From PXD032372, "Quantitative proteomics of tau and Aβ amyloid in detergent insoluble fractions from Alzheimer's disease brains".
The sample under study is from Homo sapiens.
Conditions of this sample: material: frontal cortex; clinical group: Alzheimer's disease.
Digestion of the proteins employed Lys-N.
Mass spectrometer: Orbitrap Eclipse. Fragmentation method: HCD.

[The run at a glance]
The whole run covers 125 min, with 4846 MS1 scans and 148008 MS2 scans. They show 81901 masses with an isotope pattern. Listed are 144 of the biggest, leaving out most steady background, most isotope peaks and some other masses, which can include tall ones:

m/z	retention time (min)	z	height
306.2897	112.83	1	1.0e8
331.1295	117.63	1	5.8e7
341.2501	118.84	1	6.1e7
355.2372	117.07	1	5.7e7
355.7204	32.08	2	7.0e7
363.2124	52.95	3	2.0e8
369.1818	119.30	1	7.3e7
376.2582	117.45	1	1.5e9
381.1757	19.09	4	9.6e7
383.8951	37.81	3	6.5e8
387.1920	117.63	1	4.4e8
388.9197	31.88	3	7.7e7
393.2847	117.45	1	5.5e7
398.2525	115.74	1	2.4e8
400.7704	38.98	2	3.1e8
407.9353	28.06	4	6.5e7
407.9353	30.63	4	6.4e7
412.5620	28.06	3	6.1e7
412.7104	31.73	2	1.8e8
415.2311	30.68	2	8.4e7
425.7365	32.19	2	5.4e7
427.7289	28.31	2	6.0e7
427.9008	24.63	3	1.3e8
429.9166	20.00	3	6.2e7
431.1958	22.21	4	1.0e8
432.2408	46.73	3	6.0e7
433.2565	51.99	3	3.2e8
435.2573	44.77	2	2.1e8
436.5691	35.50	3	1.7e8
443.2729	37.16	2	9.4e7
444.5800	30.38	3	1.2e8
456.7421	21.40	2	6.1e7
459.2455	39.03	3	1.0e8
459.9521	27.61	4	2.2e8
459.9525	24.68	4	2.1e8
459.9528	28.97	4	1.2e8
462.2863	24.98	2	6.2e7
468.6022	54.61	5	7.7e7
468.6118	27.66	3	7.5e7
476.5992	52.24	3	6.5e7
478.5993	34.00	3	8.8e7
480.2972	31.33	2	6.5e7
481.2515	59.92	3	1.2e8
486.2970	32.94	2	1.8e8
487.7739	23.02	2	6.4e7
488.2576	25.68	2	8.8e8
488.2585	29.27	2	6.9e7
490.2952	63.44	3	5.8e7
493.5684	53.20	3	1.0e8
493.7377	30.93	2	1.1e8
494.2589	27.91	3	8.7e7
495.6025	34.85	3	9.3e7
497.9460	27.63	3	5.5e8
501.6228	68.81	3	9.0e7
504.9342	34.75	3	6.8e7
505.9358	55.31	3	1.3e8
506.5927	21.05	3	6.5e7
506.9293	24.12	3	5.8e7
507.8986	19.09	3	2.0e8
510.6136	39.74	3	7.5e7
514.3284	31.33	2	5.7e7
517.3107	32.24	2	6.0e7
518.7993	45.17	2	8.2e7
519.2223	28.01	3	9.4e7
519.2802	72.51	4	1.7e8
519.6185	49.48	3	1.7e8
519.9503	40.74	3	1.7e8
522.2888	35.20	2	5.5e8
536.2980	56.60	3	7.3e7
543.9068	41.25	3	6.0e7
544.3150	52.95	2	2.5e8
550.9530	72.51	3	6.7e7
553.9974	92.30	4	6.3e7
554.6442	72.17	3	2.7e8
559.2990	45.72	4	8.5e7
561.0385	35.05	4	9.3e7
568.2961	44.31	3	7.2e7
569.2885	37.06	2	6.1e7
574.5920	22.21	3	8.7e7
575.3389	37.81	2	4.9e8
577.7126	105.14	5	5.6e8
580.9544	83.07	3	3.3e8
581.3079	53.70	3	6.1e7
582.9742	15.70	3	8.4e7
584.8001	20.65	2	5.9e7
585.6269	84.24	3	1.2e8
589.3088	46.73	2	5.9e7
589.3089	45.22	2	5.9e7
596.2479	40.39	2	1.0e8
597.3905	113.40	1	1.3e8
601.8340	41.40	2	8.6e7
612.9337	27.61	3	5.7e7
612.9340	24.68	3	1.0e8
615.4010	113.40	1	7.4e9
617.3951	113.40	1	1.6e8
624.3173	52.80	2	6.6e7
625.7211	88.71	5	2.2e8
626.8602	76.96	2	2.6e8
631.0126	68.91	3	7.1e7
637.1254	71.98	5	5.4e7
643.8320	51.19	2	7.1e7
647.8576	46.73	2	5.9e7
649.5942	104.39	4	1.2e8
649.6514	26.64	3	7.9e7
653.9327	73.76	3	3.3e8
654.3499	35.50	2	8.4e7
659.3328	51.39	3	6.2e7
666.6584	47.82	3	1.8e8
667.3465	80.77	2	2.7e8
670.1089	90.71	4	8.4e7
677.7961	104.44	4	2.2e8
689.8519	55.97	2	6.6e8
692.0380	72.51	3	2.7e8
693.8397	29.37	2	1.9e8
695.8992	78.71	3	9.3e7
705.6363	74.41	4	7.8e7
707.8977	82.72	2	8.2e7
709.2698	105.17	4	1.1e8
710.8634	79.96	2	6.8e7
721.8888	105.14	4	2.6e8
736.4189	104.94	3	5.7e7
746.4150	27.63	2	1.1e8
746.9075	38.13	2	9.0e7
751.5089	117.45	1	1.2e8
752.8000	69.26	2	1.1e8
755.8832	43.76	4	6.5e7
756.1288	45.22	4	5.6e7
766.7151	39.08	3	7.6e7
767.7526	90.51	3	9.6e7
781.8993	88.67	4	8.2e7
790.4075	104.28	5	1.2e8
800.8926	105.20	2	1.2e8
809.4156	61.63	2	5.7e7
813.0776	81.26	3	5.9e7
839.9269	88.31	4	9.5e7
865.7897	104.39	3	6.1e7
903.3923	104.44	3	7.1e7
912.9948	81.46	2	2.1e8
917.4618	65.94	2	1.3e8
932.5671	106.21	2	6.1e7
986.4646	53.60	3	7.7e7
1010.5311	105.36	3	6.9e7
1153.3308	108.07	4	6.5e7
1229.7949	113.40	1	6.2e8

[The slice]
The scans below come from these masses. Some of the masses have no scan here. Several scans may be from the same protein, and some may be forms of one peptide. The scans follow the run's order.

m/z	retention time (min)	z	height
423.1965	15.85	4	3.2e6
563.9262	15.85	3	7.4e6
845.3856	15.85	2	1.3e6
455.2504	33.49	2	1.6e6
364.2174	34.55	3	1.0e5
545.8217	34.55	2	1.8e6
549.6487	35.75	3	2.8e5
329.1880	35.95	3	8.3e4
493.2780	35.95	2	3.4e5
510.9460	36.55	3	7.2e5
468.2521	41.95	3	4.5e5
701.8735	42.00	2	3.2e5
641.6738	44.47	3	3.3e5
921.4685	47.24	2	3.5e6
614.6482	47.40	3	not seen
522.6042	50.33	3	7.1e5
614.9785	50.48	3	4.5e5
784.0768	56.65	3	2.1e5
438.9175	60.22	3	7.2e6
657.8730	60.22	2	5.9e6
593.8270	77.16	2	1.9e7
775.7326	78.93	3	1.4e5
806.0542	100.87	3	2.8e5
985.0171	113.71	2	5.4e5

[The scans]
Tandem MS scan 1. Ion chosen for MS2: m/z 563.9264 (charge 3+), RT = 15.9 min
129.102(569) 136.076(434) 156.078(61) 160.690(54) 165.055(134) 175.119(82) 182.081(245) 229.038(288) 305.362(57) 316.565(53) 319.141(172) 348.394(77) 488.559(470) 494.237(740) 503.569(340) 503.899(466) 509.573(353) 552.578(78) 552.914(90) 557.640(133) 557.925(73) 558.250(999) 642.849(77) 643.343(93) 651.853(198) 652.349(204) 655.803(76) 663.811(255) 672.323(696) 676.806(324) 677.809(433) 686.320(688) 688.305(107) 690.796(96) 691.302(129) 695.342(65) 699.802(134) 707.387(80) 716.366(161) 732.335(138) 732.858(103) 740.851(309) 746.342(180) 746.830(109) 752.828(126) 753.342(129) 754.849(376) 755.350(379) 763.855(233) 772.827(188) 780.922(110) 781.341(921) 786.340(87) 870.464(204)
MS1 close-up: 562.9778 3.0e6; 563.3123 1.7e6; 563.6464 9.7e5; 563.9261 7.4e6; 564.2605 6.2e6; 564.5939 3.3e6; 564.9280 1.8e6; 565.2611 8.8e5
What each peak is:
182.08 y1 +Y
319.14 y2 +H
688.31 y11^2+
752.83 y12^2+ +E
781.34 y13^2+ +G
686.32 b12^2+
754.85 b13^2+ +H
772.83 y13-NH3^2+
652.35 b6-H2O
677.81 b12-NH3^2+
746.34 b13-NH3^2+
557.93 prec-H2O^3+
558.25 prec-NH3^3+
136.08 Imm-Y
755.35 b13^2+ isotope
Top hit: KGEAQRC(cam)PRC(cam)GAHY (0.90)
Protein: Cytochrome c oxidase subunit 5B, mitochondrial (COX5B, P10606)

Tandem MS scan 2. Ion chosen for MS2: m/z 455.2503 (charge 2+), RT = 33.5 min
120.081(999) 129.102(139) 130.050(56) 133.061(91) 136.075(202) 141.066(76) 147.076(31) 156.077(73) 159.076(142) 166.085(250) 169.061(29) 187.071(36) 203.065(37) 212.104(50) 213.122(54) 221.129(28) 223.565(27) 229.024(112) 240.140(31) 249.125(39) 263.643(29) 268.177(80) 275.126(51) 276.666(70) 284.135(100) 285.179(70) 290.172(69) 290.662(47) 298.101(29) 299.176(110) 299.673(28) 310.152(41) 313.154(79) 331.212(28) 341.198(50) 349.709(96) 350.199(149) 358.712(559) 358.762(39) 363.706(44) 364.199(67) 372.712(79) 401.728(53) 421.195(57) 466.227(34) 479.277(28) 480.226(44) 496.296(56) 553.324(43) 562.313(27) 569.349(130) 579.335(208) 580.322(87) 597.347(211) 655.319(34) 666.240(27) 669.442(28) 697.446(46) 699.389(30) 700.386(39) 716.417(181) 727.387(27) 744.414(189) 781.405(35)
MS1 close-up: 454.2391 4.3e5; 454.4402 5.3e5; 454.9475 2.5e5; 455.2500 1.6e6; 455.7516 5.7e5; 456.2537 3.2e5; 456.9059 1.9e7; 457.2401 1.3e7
What each peak is:
166.09 y1 +F
313.15 y2 +F
781.41 y6
496.30 b4
597.35 b5 +T
299.18 b5^2+
744.41 b6 +F
372.71 b6^2+
268.18 b2-NH3
479.28 b4-NH3
240.14 b4-NH3^2+
579.34 b5-H2O
580.32 b5-NH3
290.17 b5-H2O^2+
290.66 b5-NH3^2+
727.39 b6-NH3
363.71 b6-H2O^2+
364.20 b6-NH3^2+
569.35 a5
716.42 a6
212.10 PN internal
120.08 Imm-F
Top hit: KRPNTFF (0.60)
Protein: Large ribosomal subunit protein eL20 (RPL18A, Q02543), if the peptide is right

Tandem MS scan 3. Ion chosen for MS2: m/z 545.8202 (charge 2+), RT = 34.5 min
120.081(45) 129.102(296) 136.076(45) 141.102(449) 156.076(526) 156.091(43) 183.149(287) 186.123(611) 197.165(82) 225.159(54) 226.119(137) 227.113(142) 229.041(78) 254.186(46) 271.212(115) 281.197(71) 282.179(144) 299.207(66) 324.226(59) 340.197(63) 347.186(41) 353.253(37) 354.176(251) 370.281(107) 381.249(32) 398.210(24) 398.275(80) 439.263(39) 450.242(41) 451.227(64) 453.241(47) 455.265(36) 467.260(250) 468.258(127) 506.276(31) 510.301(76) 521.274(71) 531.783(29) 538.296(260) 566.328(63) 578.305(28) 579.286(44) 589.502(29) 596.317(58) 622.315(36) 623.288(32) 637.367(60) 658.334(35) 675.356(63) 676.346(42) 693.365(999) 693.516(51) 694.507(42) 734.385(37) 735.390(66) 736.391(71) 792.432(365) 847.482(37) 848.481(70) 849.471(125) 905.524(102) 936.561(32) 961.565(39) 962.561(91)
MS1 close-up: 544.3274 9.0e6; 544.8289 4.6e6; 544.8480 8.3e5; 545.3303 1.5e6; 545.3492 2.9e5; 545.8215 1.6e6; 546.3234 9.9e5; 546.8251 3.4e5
What each peak is:
156.08 y1 +H
227.11 y2 +A
340.20 y3 +L
468.26 y4 +Q
596.32 y5 +Q
693.37 y6 +P
347.19 y6^2+
792.43 y7 +V
905.52 y8 +L
186.12 b1 +(cam)-K
299.21 b2 +L
398.28 b3 +V
450.24 y4-H2O
451.23 y4-NH3
226.12 y4-NH3^2+
579.29 y5-NH3
676.35 y6-NH3
281.20 b2-H2O
282.18 b2-NH3
381.25 b3-NH3
271.21 a2
370.28 a3
354.18 PQQ internal
453.24 VPQQ internal
467.26 PQQL internal
538.30 PQQLA internal
Top hit: (cam)-KLVPQQLAH (0.85)
Protein: Cytochrome c oxidase subunit 5B, mitochondrial (COX5B, P10606)

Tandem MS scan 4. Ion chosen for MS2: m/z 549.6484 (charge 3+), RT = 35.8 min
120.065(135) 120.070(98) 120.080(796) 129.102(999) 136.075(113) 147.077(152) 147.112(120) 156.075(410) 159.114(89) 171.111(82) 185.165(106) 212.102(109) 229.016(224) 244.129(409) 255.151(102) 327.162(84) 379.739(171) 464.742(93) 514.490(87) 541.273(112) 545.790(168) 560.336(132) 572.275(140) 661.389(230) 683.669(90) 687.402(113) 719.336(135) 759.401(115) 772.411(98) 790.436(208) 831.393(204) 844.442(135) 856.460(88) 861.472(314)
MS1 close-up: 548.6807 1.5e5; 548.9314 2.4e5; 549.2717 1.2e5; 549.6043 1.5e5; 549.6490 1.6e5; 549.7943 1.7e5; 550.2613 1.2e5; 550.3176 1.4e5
What each peak is:
147.11 y1 +K
560.34 y5
661.39 y6 +T
790.44 y7 +E
861.47 y8 +A
129.10 b2^2+ +KK
687.40 b6
772.41 y7-H2O
844.44 y8-NH3
Top hit: KKITESVAETAQTIK (0.99)
Protein: Synapse-associated protein 1 (SYAP1, Q96A49)

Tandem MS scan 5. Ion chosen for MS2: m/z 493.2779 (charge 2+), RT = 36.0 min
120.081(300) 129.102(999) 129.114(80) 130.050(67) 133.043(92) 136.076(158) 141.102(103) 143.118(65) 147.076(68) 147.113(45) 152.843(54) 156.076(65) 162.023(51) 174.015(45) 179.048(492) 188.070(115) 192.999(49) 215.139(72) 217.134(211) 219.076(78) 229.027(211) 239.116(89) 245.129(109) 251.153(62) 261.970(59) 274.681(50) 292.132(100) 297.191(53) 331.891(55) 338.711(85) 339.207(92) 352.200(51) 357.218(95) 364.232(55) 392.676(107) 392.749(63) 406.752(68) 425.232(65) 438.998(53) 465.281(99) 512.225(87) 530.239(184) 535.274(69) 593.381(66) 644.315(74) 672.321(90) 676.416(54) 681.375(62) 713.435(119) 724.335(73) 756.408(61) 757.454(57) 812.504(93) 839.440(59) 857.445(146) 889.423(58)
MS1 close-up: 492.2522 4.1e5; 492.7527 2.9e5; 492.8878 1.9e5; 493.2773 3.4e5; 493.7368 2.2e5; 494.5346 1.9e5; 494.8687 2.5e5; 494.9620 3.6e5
What each peak is:
179.05 y1 +C(cam)
292.13 y2 +L
530.24 y4 +HT
756.41 y6 +LL
857.45 y7 +T
593.38 b5
297.19 b5^2+
512.23 y4-H2O
839.44 y7-H2O
676.42 b6-H2O
338.71 b6-H2O^2+
339.21 b6-NH3^2+
352.20 LHT internal
364.23 LLH internal
465.28 TLLH internal
133.04 Imm-C(cam)
Top hit: KTLLHTLC(cam) (0.99)
Protein: Cytoskeleton-associated protein 5 (CKAP5, Q14008)

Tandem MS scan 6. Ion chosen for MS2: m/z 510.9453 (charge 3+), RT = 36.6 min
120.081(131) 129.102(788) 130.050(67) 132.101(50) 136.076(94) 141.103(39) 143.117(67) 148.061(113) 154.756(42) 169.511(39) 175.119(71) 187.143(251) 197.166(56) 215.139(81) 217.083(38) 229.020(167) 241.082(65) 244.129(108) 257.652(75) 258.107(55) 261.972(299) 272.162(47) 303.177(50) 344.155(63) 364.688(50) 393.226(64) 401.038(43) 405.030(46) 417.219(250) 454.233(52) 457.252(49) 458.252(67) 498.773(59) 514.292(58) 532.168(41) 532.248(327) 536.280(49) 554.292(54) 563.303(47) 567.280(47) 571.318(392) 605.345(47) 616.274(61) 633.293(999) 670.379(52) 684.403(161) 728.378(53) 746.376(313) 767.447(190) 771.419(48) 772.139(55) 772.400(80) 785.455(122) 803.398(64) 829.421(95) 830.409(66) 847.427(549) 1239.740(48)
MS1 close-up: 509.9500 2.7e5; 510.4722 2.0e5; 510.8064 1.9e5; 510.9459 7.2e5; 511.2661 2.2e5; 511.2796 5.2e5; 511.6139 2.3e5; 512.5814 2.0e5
What each peak is:
175.12 y1 +R
303.18 y2 +Q
417.22 y3 +N
532.25 y4 +D
633.29 y5 +T
746.38 y6 +L
847.43 y7 +T
514.29 b5
257.65 b5^2+
571.32 b6 +G
684.40 b7 +I
785.46 b8 +T
393.23 b8^2+
616.27 y5-NH3
364.69 y6-H2O^2+
829.42 y7-H2O
554.29 b6-NH3
767.45 b8-H2O
187.14 IT-CO internal
215.14 IT internal
217.08 TD internal
272.16 GIT internal
344.16 SAQG internal
Top hit: KVSAQGITLTDNQR (0.99)
Protein: Tensin-2 (TNS2, Q63HR2) (or a close relative)

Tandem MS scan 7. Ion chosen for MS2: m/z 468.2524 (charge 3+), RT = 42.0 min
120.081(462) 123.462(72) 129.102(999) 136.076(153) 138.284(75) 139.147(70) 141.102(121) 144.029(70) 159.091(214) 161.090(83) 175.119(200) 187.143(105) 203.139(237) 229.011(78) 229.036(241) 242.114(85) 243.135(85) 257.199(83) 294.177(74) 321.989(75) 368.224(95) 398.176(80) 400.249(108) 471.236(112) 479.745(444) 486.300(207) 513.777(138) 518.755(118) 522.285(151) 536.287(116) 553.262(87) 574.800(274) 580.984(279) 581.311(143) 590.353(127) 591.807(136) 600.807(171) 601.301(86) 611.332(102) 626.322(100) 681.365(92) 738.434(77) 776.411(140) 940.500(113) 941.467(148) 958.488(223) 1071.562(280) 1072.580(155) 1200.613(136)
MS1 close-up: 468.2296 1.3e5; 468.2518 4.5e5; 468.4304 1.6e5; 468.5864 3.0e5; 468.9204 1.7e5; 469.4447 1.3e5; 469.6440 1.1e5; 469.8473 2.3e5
What each peak is:
203.14 y2 +LA
257.20 b2 +KK
129.10 b2^2+
958.49 b8
479.75 b8^2+
1071.56 b9 +L
536.29 b9^2+
1200.61 b10 +E
600.81 b10^2+
941.47 b8-NH3
471.24 b8-NH3^2+
591.81 b10-H2O^2+
Top hit: KKLQEESDLELA (0.90)
Protein: Eukaryotic translation initiation factor 3 subunit J (EIF3J, O75822)

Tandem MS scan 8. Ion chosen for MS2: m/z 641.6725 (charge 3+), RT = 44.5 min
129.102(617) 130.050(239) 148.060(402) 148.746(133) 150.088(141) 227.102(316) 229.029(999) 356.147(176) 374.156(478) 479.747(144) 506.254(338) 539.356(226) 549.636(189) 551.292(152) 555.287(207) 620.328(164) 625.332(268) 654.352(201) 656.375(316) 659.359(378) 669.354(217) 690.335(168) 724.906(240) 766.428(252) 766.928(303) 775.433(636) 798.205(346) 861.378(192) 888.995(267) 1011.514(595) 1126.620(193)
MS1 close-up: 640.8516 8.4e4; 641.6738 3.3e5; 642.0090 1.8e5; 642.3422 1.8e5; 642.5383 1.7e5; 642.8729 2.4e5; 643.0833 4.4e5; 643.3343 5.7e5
What each peak is:
148.06 y1 +E
374.16 y3 +PE
656.38 b5
1011.51 b8 +PEE
506.25 b8^2+
724.91 b12^2+
775.43 b13^2+ +T
130.05 y1-H2O
356.15 y3-H2O
669.35 y6-H2O
690.34 y12-NH3^2+
659.36 b11-H2O^2+
766.43 b13-H2O^2+
766.93 b13-NH3^2+
227.10 EP internal
539.36 PKVLT internal
Top hit: KRLEEPEEPKVLTPEE (0.90)
Protein: Eukaryotic translation initiation factor 3 subunit J (EIF3J, O75822)

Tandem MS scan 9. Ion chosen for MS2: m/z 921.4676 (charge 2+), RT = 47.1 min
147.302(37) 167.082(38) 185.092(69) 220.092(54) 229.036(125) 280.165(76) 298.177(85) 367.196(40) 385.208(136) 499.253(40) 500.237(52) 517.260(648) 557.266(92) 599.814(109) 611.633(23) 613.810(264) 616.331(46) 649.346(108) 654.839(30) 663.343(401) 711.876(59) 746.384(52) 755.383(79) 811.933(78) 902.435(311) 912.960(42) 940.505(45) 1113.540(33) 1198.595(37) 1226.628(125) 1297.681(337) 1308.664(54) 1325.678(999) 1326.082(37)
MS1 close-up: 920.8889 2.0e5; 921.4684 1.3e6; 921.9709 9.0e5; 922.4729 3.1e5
What each peak is:
220.09 y2 +SN
517.26 y5 +PSI
616.33 y6 +V
940.51 y9 +PNL
902.44 b9
500.24 b10^2+ +P
1113.54 b11 +N
557.27 b11^2+
1226.63 b12 +L
613.81 b12^2+
1325.68 b13 +V
663.34 b13^2+
711.88 b14^2+ +P
755.38 b15^2+ +S
811.93 b16^2+ +I
499.25 y5-H2O
1308.66 b13-NH3
654.84 b13-NH3^2+
746.38 b15-H2O^2+
1297.68 a13
912.96 prec-NH3^2+
167.08 PS-H2O internal
185.09 PS internal
280.17 PSI-H2O internal
298.18 PSI internal
385.21 PSIS internal
Top hit: KGASGTREDPNLVPSISN (0.90)
Protein: Cytochrome c oxidase subunit 5B, mitochondrial (COX5B, P10606)

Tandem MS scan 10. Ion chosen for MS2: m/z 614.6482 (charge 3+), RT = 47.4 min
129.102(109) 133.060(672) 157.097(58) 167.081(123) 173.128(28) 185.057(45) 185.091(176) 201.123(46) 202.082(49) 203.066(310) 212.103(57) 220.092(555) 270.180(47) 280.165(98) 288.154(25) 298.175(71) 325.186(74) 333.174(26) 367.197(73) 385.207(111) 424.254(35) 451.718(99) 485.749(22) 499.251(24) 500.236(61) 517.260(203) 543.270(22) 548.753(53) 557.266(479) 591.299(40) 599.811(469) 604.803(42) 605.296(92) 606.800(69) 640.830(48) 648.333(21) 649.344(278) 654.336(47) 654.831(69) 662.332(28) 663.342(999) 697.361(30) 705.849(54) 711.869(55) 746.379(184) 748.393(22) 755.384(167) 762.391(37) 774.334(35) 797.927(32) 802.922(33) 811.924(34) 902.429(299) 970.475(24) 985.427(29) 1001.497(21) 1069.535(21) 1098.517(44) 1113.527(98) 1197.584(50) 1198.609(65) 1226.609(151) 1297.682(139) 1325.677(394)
Same neutral mass as scan 9, in a different charge state and at about the same time. Shared peaks include that scan's b12, b13, b13^2+, b14^2+, b15^2+, b16^2+, y2 and y5.
What each peak is:
133.06 y1 +N
220.09 y2 +S
333.17 y3 +I
517.26 y5 +PS
902.43 b9
451.72 b9^2+
1113.53 b11 +PN
557.27 b11^2+
1226.61 b12 +L
1325.68 b13 +V
663.34 b13^2+
711.87 b14^2+ +P
755.38 b15^2+ +S
811.92 b16^2+ +I
202.08 y2-H2O
203.07 y2-NH3
499.25 y5-H2O
500.24 y5-NH3
662.33 y12-NH3^2+
548.75 b11-NH3^2+
604.80 b12-H2O^2+
605.30 b12-NH3^2+
654.34 b13-H2O^2+
654.83 b13-NH3^2+
746.38 b15-H2O^2+
802.92 b16-H2O^2+
1198.61 a12
1297.68 a13
157.10 PS-CO internal
167.08 PS-H2O internal
173.13 SI-CO internal
185.09 PS internal
201.12 SI internal
212.10 PN internal
280.17 PSI-H2O internal
288.15 SIS internal
298.18 PSI internal
325.19 PNL internal
385.21 PSIS internal
424.25 PNLV internal
Top hit: KGASGTREDPNLVPSISN (0.90)
Protein: Cytochrome c oxidase subunit 5B, mitochondrial (COX5B, P10606)

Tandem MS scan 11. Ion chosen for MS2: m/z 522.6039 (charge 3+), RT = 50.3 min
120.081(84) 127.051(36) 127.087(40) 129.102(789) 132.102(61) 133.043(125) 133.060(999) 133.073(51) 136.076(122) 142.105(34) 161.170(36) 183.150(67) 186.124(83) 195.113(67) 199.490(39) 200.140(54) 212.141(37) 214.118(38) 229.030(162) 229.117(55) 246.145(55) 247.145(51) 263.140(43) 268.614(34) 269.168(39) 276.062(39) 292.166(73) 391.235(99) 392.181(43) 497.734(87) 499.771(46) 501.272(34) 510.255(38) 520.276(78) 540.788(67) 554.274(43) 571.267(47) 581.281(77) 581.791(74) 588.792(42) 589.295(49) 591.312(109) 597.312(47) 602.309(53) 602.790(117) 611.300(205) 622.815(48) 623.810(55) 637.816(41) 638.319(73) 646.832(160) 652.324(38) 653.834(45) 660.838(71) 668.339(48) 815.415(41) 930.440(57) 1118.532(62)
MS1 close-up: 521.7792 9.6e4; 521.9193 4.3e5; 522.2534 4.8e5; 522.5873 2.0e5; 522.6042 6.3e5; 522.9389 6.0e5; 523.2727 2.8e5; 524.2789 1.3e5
What each peak is:
133.06 y1 +N
246.15 y2 +L
637.82 y11^2+
292.17 b2 +KY
391.24 b3 +V
520.28 b4 +E
591.31 b5 +A
497.73 b8^2+ +KDC(cam)
554.27 b9^2+ +L
611.30 b10^2+ +N
660.84 b11^2+ +V
229.12 y2-NH3
602.79 b10-NH3^2+
652.32 b11-NH3^2+
186.12 NV-CO internal
200.14 AK internal
214.12 NV internal
263.14 YV internal
276.06 DC(cam) internal
392.18 YVE internal
133.04 Imm-C(cam)
136.08 Imm-Y
Top hit: KYVEAKDC(cam)LNVLN (0.99)
Protein: Prefoldin subunit 5 (PFDN5, Q99471)

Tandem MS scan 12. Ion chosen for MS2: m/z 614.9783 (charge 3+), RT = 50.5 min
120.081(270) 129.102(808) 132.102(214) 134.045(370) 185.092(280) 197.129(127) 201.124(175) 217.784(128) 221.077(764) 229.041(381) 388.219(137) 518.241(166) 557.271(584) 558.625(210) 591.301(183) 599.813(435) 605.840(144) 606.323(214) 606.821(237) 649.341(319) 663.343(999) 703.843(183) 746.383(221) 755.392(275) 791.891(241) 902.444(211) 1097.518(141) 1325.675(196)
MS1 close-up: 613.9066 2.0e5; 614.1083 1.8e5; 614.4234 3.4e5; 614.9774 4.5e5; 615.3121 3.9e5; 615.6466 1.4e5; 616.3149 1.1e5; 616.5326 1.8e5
Relative to scan 10, the neutral mass is about 0.99 Da heavier. Shared peaks include that scan's b9, b11^2+, b13, b13^2+ and b15^2+. Moved by the same mass: that scan's y1 to 134.05, y2 to 221.08, y5 to 518.24.
What each peak is:
134.05 y1 +N(deam)
221.08 y2 +S
518.24 y5 +PSI
902.44 b9
557.27 b11^2+ +PN
1325.68 b13 +LV
663.34 b13^2+
755.39 b15^2+ +PS
746.38 b15-H2O^2+
185.09 PS internal
197.13 VP internal
201.12 SI internal
Top hit: KGASGTREDPNLVPSISN(deam) (0.90)
Protein: Cytochrome c oxidase subunit 5B, mitochondrial (COX5B, P10606)

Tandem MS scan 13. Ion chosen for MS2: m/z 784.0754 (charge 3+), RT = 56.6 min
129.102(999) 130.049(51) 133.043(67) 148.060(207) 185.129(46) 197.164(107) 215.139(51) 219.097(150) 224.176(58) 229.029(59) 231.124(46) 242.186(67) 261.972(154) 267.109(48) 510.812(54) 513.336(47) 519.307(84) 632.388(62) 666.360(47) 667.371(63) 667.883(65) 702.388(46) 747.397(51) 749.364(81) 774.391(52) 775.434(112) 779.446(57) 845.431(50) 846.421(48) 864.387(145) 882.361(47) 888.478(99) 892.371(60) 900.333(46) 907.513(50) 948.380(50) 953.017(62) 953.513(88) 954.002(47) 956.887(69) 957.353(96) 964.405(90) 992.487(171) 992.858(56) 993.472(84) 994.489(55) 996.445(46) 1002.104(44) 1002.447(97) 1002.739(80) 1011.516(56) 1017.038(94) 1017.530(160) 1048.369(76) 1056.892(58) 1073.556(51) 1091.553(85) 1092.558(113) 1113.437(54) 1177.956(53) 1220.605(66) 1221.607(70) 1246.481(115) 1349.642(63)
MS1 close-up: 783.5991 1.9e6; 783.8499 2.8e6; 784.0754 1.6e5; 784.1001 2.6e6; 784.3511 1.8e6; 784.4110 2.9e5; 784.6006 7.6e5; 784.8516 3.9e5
What each peak is:
1011.52 b8
775.43 b13^2+
888.48 b15^2+ +PE
953.02 b16^2+ +E
1017.04 b17^2+ +Q
1073.56 b18^2+ +L
994.49 b8-NH3
1091.55 b9-NH3
953.51 b16^2+ isotope
1092.56 b9-NH3 isotope
Top hit: KRLEEPEEPKVLTPEEQLAD (0.90)
Protein: Eukaryotic translation initiation factor 3 subunit J (EIF3J, O75822)

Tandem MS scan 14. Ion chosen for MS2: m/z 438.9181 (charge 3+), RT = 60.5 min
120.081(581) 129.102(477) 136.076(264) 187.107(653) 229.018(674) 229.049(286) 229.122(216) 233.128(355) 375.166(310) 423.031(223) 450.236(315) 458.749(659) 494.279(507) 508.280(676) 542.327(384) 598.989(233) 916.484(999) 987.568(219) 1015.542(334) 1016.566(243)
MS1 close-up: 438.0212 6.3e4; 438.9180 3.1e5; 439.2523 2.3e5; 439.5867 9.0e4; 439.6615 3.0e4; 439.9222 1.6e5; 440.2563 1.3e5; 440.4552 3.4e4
What each peak is:
187.11 y2 +AP
129.10 b2^2+ +KK
542.33 b5 +GLD
916.48 b8 +PYN
458.75 b8^2+
508.28 b9^2+ +V
450.24 b8-NH3^2+
375.17 PYN internal
136.08 Imm-Y
Top hit: KKGLDPYNVLAP (0.90)
Protein: Cytochrome c oxidase subunit 5B, mitochondrial (COX5B, P10606)

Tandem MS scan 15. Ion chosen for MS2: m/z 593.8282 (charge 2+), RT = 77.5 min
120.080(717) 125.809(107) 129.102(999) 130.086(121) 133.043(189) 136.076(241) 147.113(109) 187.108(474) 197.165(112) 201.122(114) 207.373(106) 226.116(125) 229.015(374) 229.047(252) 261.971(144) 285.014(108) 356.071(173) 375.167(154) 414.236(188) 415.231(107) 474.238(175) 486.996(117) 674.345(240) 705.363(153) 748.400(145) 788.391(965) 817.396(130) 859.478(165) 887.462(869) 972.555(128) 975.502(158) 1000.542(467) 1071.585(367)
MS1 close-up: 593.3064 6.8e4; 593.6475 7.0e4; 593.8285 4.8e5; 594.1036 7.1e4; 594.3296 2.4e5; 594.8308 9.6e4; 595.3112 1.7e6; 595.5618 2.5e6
Against scan 14, this peptide measures about 128.09 Da lighter. The peaks in common include that scan's y2. Moved by the same mass: that scan's b5 to 414.24 (b4 here), b8 to 788.39 (b7 here).
What each peak is:
187.11 y2 +AP
414.24 b4
674.35 b6 +PY
788.39 b7 +N
887.46 b8 +V
1000.54 b9 +L
1071.59 b10 +A
972.56 a9
375.17 PYN internal
474.24 PYNV internal
136.08 Imm-Y
Top hit: KGLDPYNVLAP (0.99)
Protein: Cytochrome c oxidase subunit 5B, mitochondrial (COX5B, P10606)

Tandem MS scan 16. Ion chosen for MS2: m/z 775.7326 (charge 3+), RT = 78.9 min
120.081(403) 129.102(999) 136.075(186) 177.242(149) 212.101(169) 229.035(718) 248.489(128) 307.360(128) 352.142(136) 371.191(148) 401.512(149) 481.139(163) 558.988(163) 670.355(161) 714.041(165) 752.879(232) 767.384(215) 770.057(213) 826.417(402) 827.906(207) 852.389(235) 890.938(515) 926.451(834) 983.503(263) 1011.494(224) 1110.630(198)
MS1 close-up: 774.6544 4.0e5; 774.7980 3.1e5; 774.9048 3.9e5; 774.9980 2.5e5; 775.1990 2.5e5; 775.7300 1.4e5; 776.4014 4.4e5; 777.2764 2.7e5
What each peak is:
752.88 b14^2+
826.42 b15^2+ +F
890.94 b16^2+ +E
926.45 b17^2+ +A
1011.49 b19^2+ +LG
770.06 prec-NH3^3+
371.19 EALG internal
120.08 Imm-F
Top hit: KHINDSAPEVRDAAFEALGTAL (0.60)
Protein: Cytoskeleton-associated protein 5 (CKAP5, Q14008), if the peptide is right

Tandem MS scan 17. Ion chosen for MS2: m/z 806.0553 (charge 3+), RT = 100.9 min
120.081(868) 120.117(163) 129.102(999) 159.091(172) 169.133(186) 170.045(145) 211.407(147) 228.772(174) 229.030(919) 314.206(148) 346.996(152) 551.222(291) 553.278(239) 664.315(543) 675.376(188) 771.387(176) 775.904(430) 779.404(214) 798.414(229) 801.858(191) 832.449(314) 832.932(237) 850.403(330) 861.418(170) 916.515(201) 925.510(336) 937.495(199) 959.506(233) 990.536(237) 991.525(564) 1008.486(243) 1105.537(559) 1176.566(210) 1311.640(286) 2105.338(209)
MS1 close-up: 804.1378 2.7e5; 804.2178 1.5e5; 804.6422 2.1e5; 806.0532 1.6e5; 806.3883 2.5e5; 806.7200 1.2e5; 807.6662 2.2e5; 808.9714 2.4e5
What each peak is:
551.22 y4
664.32 y5 +L
850.40 y7 +SV
1008.49 y9 +GT
1105.54 y10 +P
553.28 y10^2+
1311.64 b11
771.39 b7-H2O
120.08 Imm-F
Top hit: KEAPFSEFFLDPGTSVLDTC(cam)R (0.90)
Protein: Tyrosine--tRNA ligase, mitochondrial (YARS2, Q9Y2Z4)

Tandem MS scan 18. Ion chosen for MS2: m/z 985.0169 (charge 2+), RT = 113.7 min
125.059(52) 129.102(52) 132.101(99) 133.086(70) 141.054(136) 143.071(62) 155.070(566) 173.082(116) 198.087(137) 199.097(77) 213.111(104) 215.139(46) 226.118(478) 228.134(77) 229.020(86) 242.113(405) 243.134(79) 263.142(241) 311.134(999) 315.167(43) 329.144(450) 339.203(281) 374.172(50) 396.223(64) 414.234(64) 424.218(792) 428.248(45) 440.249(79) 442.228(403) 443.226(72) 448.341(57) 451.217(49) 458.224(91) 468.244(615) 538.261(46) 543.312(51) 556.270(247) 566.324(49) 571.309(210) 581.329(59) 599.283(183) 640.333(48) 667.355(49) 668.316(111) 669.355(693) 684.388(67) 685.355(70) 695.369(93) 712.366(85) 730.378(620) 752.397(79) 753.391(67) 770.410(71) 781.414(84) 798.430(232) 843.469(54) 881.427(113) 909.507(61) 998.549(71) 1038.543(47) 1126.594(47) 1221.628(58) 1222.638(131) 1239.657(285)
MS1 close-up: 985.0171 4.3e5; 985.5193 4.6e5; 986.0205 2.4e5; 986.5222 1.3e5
What each peak is:
132.10 y1 +L
263.14 y2 +M
730.38 y6
843.47 y7 +L
242.11 b2 +(ac)-AQ
329.14 b3 +S
442.23 b4 +I
556.27 b5 +N
669.36 b6 +I
770.41 b7 +T
1239.66 b11
374.17 y3-H2O
712.37 y6-H2O
311.13 b3-H2O
424.22 b4-H2O
538.26 b5-H2O
752.40 b7-H2O
881.43 b8-H2O
1222.64 b11-NH3
414.23 a4
215.14 IT internal
226.12 PQ internal
228.13 IN internal
243.13 EL internal
315.17 SIN internal
339.20 LPQ internal
428.25 SINI internal
443.23 QSIN internal
458.22 NITE internal
468.24 PQLE internal
599.28 PQLEM internal
Top hit: (ac)-AQSINITELNLPQLEML (0.99)
Protein: Prefoldin subunit 5 (PFDN5, Q99471)

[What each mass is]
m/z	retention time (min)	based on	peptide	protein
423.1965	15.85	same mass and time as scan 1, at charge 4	KGEAQRC(cam)PRC(cam)GAHY	COX5B
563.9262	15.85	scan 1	KGEAQRC(cam)PRC(cam)GAHY	COX5B
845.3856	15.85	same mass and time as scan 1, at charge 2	KGEAQRC(cam)PRC(cam)GAHY	COX5B
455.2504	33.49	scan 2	KRPNTFF (uncertain)	RPL18A, if the peptide is right
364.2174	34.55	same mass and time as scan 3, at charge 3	(cam)-KLVPQQLAH	COX5B
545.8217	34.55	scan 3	(cam)-KLVPQQLAH	COX5B
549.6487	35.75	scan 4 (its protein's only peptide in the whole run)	KKITESVAETAQTIK	SYAP1 (rests on one peptide)
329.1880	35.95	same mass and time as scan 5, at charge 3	KTLLHTLC(cam)	CKAP5
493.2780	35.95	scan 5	KTLLHTLC(cam)	CKAP5
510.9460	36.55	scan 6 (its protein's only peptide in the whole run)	KVSAQGITLTDNQR	TNS2 (or a close relative) (rests on one peptide)
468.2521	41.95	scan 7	KKLQEESDLELA	EIF3J
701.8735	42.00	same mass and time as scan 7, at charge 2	KKLQEESDLELA	EIF3J
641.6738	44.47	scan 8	KRLEEPEEPKVLTPEE	EIF3J
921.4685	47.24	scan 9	KGASGTREDPNLVPSISN	COX5B
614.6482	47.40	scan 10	KGASGTREDPNLVPSISN	COX5B
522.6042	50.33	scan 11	KYVEAKDC(cam)LNVLN	PFDN5
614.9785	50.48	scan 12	KGASGTREDPNLVPSISN(deam)	COX5B
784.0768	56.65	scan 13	KRLEEPEEPKVLTPEEQLAD	EIF3J
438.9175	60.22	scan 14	KKGLDPYNVLAP	COX5B
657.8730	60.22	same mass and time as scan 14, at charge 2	KKGLDPYNVLAP	COX5B
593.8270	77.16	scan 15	KGLDPYNVLAP	COX5B
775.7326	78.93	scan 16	KHINDSAPEVRDAAFEALGTAL (uncertain)	CKAP5, if the peptide is right
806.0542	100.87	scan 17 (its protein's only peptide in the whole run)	KEAPFSEFFLDPGTSVLDTC(cam)R	YARS2 (rests on one peptide)
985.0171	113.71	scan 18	(ac)-AQSINITELNLPQLEML	PFDN5

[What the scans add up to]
- Scans 1, 3, 9, 10, 12, 14 and 15: 5 peptides of Cytochrome c oxidase subunit 5B, mitochondrial (COX5B, P10606). These scans cover residues 56-85 and 107-129 of its 129 residues.
- Scans 7, 8 and 13: 3 peptides of Eukaryotic translation initiation factor 3 subunit J (EIF3J, O75822). These scans cover residues 97-116 and 121-132 of its 258 residues.
- Scans 11 and 18: 2 peptides of Prefoldin subunit 5 (PFDN5, Q99471). These scans cover residues 2-18 and 42-54 of its 154 residues.